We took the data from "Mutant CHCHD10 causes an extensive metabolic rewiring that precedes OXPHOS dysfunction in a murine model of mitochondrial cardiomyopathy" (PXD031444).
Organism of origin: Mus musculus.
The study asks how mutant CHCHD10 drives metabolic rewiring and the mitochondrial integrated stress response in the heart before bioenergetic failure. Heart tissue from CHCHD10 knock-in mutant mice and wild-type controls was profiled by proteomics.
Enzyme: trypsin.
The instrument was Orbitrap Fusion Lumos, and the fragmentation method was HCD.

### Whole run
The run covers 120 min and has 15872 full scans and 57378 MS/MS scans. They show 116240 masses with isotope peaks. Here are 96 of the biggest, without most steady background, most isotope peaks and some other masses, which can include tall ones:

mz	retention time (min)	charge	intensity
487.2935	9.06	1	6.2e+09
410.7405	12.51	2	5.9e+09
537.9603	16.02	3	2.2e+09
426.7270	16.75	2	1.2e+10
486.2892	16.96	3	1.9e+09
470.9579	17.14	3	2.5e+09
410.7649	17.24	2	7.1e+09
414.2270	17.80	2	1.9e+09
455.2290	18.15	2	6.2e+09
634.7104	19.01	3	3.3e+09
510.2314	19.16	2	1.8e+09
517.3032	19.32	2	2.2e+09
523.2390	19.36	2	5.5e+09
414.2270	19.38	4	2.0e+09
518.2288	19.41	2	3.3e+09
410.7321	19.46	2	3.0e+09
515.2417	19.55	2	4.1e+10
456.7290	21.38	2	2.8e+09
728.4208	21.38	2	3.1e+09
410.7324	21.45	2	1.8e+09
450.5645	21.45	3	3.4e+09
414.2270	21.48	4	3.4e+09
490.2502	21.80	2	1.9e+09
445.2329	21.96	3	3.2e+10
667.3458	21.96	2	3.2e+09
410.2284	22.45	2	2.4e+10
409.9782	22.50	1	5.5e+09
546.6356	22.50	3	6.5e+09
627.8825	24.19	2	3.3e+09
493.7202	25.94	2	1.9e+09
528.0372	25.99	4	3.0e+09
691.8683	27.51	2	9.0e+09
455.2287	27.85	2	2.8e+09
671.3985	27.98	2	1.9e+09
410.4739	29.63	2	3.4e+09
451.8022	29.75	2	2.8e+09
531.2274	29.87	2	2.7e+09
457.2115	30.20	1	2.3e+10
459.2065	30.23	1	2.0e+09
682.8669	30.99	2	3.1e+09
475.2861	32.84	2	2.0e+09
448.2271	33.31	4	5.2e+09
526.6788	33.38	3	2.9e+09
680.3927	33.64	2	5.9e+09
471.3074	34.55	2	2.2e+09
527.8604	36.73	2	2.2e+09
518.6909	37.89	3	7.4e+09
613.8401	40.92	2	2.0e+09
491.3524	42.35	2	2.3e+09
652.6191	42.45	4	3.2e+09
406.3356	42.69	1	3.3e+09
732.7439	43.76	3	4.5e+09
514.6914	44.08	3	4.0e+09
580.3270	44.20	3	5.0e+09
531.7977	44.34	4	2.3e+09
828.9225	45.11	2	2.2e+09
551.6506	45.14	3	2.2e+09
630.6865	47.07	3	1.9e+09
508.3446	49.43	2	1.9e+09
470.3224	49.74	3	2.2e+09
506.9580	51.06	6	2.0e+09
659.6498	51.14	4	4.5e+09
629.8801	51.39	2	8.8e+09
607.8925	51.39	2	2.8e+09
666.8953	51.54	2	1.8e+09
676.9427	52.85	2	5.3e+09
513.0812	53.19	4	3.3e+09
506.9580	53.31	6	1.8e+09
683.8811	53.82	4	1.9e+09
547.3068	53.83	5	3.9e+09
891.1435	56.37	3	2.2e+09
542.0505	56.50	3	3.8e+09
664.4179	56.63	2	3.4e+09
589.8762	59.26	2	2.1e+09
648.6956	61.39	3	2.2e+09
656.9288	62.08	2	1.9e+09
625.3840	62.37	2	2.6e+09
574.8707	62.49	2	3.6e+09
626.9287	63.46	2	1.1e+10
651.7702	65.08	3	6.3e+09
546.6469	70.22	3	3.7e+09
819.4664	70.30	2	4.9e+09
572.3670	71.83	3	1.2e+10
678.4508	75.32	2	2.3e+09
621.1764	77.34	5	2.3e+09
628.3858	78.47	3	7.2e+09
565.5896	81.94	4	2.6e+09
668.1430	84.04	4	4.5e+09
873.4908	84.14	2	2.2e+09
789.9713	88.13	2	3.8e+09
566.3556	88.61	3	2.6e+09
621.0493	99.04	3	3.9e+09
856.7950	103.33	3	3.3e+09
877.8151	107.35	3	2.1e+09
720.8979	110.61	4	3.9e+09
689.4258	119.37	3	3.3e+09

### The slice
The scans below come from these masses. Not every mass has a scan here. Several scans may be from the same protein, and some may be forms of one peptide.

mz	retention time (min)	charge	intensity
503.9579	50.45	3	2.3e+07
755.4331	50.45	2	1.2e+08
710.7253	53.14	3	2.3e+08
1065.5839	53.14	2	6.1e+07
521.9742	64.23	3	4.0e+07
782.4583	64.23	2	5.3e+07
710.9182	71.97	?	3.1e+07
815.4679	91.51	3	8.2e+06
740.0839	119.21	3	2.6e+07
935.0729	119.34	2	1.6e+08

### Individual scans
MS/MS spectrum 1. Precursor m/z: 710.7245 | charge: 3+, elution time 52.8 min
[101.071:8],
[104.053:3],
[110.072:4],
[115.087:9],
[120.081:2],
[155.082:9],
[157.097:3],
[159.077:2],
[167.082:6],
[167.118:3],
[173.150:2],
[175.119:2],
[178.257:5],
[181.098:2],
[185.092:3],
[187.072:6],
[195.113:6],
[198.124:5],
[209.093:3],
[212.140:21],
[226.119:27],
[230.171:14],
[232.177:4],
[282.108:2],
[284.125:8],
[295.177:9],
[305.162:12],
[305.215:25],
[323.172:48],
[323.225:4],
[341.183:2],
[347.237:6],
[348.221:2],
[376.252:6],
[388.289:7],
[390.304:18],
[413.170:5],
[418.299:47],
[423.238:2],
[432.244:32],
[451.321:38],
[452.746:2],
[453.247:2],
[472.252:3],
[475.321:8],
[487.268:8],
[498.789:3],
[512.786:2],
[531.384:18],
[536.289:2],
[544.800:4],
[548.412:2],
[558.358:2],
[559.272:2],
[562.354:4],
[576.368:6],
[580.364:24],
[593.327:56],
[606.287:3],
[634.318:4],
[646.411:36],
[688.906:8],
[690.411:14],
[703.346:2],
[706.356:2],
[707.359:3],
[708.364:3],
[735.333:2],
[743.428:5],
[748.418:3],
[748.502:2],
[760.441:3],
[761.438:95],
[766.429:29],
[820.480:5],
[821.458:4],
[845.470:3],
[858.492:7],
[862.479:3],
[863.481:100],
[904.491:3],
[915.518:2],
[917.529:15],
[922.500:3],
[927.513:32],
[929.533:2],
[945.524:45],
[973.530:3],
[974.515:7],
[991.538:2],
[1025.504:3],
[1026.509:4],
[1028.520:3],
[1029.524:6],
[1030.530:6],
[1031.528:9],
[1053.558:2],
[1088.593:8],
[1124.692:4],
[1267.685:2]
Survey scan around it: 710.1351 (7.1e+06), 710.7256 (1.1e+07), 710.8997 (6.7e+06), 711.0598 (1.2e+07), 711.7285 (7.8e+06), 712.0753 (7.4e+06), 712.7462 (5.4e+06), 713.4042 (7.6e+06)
Peak identities:
451.321	y1
580.364	y2
766.429	y4
863.481	y5
432.244	y5++
991.538	y6
1088.593	y7
544.800	y7++
593.327	y8++
418.299	b1
531.384	b2
646.411	b3
761.438	b4
858.492	b5
945.524	b6
1267.685	b9
562.354	y2-H2O
748.418	y4-H2O
845.470	y5-H2O
423.238	y5-H2O++
973.530	y6-H2O
974.515	y6-NH3
487.268	y6-H2O++
536.289	y7-NH3++
743.428	b4-H2O
927.513	b6-H2O
390.304	a1
917.529	a6
155.082	int PG
157.097	int PS-CO
159.077	int GE-CO
167.082	int PS-H2O
167.118	int PP-CO
185.092	int PS
187.072	int GE
195.113	int PP
198.124	int PQ-CO
226.119	int PQ
284.125	int PGE
323.172	int PPQ
413.170	int PGEE
606.287	int PPQPGE
101.071	immonium Q
305.215	whole tag
Peptide call: [TMTpro]-ILDDPSPPQPGEEK[TMTpro]
Est. probability: 0.99
From: Carnitine O-palmitoyltransferase 1, muscle isoform (Cpt1b, Q924X2)

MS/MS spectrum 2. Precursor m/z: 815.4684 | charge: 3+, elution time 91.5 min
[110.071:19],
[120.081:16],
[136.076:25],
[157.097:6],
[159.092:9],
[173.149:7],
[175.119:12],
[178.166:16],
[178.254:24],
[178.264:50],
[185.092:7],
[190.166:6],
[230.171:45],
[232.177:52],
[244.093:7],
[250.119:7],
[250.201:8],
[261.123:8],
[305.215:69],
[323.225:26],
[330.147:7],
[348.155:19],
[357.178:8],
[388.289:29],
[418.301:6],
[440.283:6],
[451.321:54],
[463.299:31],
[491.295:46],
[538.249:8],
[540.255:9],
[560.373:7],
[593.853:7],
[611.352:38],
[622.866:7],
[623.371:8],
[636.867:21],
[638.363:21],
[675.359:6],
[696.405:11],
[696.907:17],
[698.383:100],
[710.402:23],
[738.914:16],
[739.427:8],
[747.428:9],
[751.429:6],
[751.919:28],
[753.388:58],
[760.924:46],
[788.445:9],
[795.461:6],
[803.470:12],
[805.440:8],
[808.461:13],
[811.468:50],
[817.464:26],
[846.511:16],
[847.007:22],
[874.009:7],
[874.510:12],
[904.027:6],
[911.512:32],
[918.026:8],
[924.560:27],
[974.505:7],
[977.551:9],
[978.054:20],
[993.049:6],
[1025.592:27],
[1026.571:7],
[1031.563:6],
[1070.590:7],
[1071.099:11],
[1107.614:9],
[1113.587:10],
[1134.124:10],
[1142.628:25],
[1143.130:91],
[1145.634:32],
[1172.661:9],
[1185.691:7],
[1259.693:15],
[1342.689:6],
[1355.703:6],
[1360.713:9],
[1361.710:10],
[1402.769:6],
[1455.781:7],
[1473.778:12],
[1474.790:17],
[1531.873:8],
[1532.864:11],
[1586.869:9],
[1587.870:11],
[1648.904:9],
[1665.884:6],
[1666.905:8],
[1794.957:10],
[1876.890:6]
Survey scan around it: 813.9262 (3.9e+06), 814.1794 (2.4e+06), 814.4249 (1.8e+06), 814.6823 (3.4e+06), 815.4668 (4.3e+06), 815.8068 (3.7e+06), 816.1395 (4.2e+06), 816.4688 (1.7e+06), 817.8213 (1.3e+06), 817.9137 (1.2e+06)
Peak identities:
451.321	y1
611.352	y2
698.383	y3
811.468	y4
924.560	y5
1025.592	y6
1172.661	y7
1259.693	y8
846.511	y9++
904.027	y10++
977.551	y11++
491.295	b1
638.363	b2
753.388	b3
1185.691	b4
636.867	b5++
710.402	b6++
760.924	b7++
817.464	b8++
874.009	b9++
1402.769	b6-NH3
751.919	b7-H2O++
808.461	b8-H2O++
463.299	a1
120.081	immonium F
159.092	immonium W
305.215	whole tag
847.007	y9++ iso1
874.510	b9++ iso1
978.054	y11++ iso1
Peptide call: [TMTpro]-WFDK[TMTpro]SFTLISC[Carbamidomethyl]K[TMTpro]
Est. probability: 0.99
From: Carnitine O-palmitoyltransferase 1, muscle isoform (Cpt1b, Q924X2)

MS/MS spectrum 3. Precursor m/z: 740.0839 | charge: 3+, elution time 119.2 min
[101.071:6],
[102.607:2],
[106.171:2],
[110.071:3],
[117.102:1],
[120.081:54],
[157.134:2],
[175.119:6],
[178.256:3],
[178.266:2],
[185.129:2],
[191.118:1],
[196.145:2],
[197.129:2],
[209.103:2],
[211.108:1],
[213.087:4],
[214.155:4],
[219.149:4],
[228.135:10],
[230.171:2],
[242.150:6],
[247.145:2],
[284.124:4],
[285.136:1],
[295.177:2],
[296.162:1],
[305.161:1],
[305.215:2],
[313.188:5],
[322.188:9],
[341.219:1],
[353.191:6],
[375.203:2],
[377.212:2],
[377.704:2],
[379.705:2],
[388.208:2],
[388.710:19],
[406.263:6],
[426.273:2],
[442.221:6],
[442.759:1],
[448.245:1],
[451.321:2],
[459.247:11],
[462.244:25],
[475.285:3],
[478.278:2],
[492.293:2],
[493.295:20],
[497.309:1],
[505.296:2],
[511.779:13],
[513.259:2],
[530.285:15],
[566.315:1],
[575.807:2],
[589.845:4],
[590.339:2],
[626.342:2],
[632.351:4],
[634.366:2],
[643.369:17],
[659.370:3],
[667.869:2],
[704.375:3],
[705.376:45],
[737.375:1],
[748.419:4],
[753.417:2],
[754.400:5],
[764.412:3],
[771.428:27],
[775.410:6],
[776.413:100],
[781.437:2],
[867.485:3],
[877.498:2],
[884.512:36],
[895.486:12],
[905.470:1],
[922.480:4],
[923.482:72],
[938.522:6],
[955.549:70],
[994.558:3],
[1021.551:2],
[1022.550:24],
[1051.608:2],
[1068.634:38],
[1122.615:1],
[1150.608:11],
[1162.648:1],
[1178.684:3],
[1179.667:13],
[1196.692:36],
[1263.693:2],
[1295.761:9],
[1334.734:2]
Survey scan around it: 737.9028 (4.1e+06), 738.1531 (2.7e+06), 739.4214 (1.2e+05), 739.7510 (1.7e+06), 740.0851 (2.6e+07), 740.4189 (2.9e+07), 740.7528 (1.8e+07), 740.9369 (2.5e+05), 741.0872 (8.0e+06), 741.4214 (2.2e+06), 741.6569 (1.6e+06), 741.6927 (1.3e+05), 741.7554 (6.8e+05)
Peak identities:
175.119	y1
322.188	y2
459.247	y3
530.285	y4
643.369	y5
771.428	y6
884.512	y7
442.759	y7++
955.549	y8
478.278	y8++
1068.634	y9
1196.692	y10
1295.761	y11
406.263	b1
493.295	b2
705.376	b4
776.413	b5
923.482	b6
1022.550	b7
1150.608	b8
1263.693	b9
1334.734	b10
305.161	y2-NH3
442.221	y3-NH3
513.259	y4-NH3
626.342	y5-NH3
754.400	y6-NH3
377.704	y6-NH3++
867.485	y7-NH3
938.522	y8-NH3
1051.608	y9-NH3
1179.667	y10-NH3
475.285	b2-H2O
905.470	b6-H2O
748.419	a5
895.486	a6
994.558	a7
1122.615	a8
157.134	int IA-CO
185.129	int IA
209.103	int AH
213.087	int PD
214.155	int QI-CO
219.149	int FV-CO
228.135	int VQ
242.150	int QI
247.145	int FV
284.124	int PDA
285.136	int HF
313.188	int QIA
341.219	int VQI
375.203	int FVQ
426.273	int QIAL
101.071	immonium Q
110.071	immonium H
120.081	immonium F
305.215	whole tag
Peptide call: [TMTpro]-TSPDAFVQIALQLAHFR
Est. probability: 0.99
From: Carnitine O-palmitoyltransferase 1, muscle isoform (Cpt1b, Q924X2)

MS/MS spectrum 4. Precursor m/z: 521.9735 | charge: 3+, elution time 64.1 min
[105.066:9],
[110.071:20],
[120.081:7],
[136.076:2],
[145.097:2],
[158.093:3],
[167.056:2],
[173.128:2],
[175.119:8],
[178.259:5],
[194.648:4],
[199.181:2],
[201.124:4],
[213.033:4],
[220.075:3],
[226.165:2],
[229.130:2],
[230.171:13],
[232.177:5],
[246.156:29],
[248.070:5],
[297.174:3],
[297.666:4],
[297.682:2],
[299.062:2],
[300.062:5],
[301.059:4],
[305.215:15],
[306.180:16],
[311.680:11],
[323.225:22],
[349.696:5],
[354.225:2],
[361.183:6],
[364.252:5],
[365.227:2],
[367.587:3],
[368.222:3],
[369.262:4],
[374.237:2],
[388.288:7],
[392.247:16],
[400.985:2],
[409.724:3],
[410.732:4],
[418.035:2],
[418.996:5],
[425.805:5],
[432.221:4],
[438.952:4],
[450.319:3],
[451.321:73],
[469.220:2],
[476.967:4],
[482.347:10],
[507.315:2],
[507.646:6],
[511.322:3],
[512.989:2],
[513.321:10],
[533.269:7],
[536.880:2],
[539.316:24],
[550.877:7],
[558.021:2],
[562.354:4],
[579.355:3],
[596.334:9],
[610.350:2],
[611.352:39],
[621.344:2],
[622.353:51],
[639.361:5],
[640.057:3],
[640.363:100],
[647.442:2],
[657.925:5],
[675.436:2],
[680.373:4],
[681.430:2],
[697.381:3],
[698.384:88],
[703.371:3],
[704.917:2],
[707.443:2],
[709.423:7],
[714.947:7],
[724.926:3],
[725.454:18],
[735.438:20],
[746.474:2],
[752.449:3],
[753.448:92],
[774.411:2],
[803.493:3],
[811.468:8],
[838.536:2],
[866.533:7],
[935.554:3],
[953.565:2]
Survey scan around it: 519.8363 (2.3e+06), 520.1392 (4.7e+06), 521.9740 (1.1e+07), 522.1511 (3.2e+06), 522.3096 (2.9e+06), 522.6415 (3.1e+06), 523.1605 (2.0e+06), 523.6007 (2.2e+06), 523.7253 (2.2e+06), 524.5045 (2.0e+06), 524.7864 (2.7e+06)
Against scan 2, this peptide measures about 880.48 Da lighter. Recurring here: scan 2's y1, y2, y3 and y4.
Peak identities:
451.321	y1
226.165	y1++
611.352	y2
306.180	y2++
698.384	y3
349.696	y3++
811.468	y4
392.247	b1
539.316	b2
640.363	b3
753.448	b4
866.533	b5
953.565	b6
297.666	y2-NH3++
680.373	y3-H2O
622.353	b3-H2O
735.438	b4-H2O
935.554	b6-H2O
364.252	a1
511.322	a2
725.454	a4
838.536	a5
173.128	int IS-CO
201.124	int IS
220.075	int SC[Carbamidomethyl]-CO
248.070	int SC[Carbamidomethyl]
120.081	immonium F
305.215	whole tag
Peptide call: [TMTpro]-SFTLISC[Carbamidomethyl]K[TMTpro]
Est. probability: 0.99
From: Carnitine O-palmitoyltransferase 1, muscle isoform (Cpt1b, Q924X2)

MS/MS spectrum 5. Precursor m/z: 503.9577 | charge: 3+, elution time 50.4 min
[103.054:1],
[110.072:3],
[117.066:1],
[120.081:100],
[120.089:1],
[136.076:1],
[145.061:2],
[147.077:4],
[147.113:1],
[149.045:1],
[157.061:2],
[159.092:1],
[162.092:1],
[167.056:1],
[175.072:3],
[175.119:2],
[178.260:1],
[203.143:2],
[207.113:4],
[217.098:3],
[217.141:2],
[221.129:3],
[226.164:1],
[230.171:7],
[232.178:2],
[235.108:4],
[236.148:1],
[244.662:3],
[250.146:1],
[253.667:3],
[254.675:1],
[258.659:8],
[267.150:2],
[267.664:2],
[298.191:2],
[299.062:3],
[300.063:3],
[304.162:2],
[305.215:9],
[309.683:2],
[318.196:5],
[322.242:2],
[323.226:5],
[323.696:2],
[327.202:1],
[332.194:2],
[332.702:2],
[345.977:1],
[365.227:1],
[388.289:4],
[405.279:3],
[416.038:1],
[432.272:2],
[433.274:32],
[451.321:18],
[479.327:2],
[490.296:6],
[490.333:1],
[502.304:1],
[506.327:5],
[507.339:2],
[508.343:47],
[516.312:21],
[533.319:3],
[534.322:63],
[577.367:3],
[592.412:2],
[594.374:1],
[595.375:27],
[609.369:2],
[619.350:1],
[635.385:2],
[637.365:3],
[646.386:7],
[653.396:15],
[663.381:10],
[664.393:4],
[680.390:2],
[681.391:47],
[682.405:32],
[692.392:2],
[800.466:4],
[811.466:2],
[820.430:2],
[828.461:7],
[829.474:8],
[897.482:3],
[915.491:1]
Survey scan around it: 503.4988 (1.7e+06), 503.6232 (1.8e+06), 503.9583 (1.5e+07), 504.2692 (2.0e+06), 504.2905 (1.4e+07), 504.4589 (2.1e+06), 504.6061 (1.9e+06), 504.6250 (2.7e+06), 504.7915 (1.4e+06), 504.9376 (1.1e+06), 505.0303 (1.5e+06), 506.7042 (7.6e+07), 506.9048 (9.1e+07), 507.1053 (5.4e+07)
Peak identities:
451.321	y1
226.164	y1++
508.343	y2
254.675	y2++
595.375	y3
298.191	y3++
682.405	y4
829.474	y5
433.274	b1
534.322	b2
681.391	b3
828.461	b4
915.491	b5
490.333	y2-H2O
577.367	y3-H2O
664.393	y4-H2O
332.702	y4-H2O++
811.466	y5-H2O
516.312	b2-H2O
663.381	b3-H2O
897.482	b5-H2O
405.279	a1
506.327	a2
653.396	a3
800.466	a4
117.066	int SG-CO
145.061	int SG
147.077	int SS-CO
157.061	int SS-H2O
175.072	int SS
207.113	int FS-CO
217.098	int FS-H2O
235.108	int FS
120.081	immonium F
305.215	whole tag
Peptide call: [TMTpro]-QTFFSSGK[TMTpro]
Est. probability: 0.99
From: Carnitine O-palmitoyltransferase 1, muscle isoform (Cpt1b, Q924X2)

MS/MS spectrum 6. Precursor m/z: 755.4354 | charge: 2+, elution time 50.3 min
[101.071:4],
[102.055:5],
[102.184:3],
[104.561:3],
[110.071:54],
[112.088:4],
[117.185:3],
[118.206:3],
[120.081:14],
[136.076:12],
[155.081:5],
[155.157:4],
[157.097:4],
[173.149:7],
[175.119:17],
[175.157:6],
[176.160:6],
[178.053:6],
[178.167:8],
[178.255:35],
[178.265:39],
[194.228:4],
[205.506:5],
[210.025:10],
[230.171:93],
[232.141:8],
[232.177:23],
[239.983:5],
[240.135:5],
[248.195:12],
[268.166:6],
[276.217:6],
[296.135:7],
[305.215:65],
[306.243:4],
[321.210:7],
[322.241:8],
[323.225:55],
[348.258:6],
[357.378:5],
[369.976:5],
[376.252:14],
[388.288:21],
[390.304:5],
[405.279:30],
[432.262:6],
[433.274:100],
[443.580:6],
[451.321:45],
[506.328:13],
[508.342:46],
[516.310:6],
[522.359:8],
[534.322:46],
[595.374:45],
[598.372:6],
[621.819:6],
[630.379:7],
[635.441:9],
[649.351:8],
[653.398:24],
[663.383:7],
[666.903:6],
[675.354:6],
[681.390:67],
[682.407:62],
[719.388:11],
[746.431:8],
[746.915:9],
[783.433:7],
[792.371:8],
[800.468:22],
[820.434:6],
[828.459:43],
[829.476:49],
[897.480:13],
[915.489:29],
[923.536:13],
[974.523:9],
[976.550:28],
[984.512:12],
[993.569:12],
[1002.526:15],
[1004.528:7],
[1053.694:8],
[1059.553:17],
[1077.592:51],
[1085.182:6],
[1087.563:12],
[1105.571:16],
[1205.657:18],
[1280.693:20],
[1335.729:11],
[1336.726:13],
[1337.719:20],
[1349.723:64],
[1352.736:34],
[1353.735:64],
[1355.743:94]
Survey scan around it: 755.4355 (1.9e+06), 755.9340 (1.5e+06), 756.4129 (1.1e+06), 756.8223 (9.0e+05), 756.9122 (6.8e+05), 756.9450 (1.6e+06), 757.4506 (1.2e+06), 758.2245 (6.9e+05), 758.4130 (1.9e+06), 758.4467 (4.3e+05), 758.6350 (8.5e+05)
The same neutral mass as scan 5, in a different charge state and at about the same time. The peaks in common include scan 5's b3, b4, b5, y1, y2, y3, y4 and y5.
Peak identities:
451.321	y1
508.342	y2
595.374	y3
682.407	y4
829.476	y5
976.550	y6
1077.592	y7
433.274	b1
534.322	b2
681.390	b3
828.459	b4
915.489	b5
1002.526	b6
1059.553	b7
516.310	b2-H2O
663.383	b3-H2O
897.480	b5-H2O
984.512	b6-H2O
405.279	a1
506.328	a2
653.398	a3
800.468	a4
974.523	a6
746.431	p-H2O++
746.915	p-NH3++
101.071	immonium Q
120.081	immonium F
305.215	whole tag
Peptide call: [TMTpro]-QTFFSSGK[TMTpro]
Est. probability: 0.99
From: Carnitine O-palmitoyltransferase 1, muscle isoform (Cpt1b, Q924X2)

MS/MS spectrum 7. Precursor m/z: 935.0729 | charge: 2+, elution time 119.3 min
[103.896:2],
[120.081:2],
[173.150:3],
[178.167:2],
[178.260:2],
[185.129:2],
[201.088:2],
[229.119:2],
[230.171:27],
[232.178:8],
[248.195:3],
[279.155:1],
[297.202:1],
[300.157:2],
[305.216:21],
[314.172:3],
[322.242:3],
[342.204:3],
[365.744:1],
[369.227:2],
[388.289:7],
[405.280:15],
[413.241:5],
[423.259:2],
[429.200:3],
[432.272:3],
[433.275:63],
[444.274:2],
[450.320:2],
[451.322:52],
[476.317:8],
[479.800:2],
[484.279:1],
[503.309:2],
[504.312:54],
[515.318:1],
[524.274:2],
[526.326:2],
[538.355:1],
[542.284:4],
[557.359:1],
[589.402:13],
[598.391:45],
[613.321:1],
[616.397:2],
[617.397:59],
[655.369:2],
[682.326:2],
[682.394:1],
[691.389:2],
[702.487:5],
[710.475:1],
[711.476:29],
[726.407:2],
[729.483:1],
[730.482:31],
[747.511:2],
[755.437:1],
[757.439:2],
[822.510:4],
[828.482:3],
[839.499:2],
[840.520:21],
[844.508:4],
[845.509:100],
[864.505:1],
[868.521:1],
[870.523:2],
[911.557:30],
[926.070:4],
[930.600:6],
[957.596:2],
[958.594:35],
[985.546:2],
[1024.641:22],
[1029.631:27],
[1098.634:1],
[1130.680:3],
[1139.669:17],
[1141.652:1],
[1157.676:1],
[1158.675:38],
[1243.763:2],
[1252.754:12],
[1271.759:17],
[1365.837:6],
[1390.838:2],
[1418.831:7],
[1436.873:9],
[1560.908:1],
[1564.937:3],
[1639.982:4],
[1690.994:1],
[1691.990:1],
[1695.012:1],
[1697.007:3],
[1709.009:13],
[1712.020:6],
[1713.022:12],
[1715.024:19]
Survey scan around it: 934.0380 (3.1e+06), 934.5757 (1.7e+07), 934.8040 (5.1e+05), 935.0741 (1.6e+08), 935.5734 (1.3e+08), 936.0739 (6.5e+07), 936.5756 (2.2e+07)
Peak identities:
451.322	y1
598.391	y2
711.476	y3
840.520	y4
911.557	y5
1024.641	y6
1139.669	y7
1252.754	y8
1365.837	y9
1436.873	y10
433.275	b1
504.312	b2
617.397	b3
730.482	b4
845.509	b5
958.594	b6
1029.631	b7
1158.675	b8
1271.759	b9
1418.831	b10
822.510	y4-H2O
828.482	b5-NH3
1141.652	b8-NH3
405.280	a1
476.317	a2
589.402	a3
702.487	a4
930.600	a6
1130.680	a8
1243.763	a9
1390.838	a10
926.070	p-H2O++
185.129	int AL
201.088	int AE
229.119	int LD
300.157	int DIA
314.172	int IAE
342.204	int LLD
413.241	int ALLD
429.200	int DIAE
120.081	immonium F
305.216	whole tag
Peptide call: [TMTpro]-QALLDIAELFK[TMTpro]
Est. probability: 0.99
From: Carnitine O-palmitoyltransferase 1, muscle isoform (Cpt1b, Q924X2)

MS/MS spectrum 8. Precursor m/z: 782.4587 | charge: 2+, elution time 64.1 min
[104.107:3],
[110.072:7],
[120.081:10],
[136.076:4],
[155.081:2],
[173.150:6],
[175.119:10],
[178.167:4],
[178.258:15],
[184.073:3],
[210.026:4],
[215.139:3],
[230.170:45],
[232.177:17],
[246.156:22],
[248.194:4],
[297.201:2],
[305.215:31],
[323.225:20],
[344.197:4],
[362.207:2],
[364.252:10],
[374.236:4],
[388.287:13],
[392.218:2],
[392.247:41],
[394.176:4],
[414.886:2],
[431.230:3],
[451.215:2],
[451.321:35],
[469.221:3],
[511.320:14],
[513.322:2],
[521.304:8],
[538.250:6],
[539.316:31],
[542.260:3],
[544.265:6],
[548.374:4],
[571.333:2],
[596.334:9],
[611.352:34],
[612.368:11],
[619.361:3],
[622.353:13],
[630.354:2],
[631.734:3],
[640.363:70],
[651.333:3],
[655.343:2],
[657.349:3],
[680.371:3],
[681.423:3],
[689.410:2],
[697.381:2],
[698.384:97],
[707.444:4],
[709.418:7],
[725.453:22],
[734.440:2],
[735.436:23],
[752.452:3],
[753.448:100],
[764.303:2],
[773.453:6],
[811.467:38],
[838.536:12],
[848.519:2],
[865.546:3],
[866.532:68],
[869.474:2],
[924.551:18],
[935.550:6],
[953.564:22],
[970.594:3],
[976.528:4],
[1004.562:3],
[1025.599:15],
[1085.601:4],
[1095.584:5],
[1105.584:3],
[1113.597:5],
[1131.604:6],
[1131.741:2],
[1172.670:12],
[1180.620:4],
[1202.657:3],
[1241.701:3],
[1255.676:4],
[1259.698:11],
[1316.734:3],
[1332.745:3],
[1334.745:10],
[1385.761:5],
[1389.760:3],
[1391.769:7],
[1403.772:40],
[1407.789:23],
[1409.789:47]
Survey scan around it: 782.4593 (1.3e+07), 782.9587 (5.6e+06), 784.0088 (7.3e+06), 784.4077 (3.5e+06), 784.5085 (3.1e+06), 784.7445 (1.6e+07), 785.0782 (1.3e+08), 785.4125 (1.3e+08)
The same neutral mass as scan 4, at another charge and at about the same time. Shared peaks include that scan's b3, b4, b5, b6, y1, y2, y3 and y4.
Peak identities:
451.321	y1
611.352	y2
698.384	y3
811.467	y4
924.551	y5
1025.599	y6
1172.670	y7
392.247	b1
539.316	b2
640.363	b3
753.448	b4
866.532	b5
953.564	b6
1113.597	b7
680.371	y3-H2O
521.304	b2-H2O
622.353	b3-H2O
735.436	b4-H2O
848.519	b5-H2O
935.550	b6-H2O
1095.584	b7-H2O
364.252	a1
511.320	a2
612.368	a3
725.453	a4
838.536	a5
1085.601	a7
773.453	p-H2O++
215.139	int TL
344.197	int FTL-H2O
362.207	int FTL
120.081	immonium F
305.215	whole tag
Peptide call: [TMTpro]-SFTLISC[Carbamidomethyl]K[TMTpro]
Est. probability: 0.99
From: Carnitine O-palmitoyltransferase 1, muscle isoform (Cpt1b, Q924X2)

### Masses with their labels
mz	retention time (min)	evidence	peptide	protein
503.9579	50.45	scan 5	[TMTpro]-QTFFSSGK[TMTpro]	Cpt1b
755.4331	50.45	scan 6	[TMTpro]-QTFFSSGK[TMTpro]	Cpt1b
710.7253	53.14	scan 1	[TMTpro]-ILDDPSPPQPGEEK[TMTpro]	Cpt1b
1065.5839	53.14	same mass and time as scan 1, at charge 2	[TMTpro]-ILDDPSPPQPGEEK[TMTpro]	Cpt1b
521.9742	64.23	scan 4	[TMTpro]-SFTLISC[Carbamidomethyl]K[TMTpro]	Cpt1b
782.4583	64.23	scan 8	[TMTpro]-SFTLISC[Carbamidomethyl]K[TMTpro]	Cpt1b
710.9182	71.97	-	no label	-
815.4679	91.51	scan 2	[TMTpro]-WFDK[TMTpro]SFTLISC[Carbamidomethyl]K[TMTpro]	Cpt1b
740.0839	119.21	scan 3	[TMTpro]-TSPDAFVQIALQLAHFR	Cpt1b
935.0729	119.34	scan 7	[TMTpro]-QALLDIAELFK[TMTpro]	Cpt1b

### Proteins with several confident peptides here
- Scans 1, 2, 3, 4, 5, 6, 7 and 8: 6 peptides of Carnitine O-palmitoyltransferase 1, muscle isoform (Cpt1b, Q924X2). These scans cover residues 367-380, 397-404, 452-463, 564-580 and 756-766 of its 772 residues.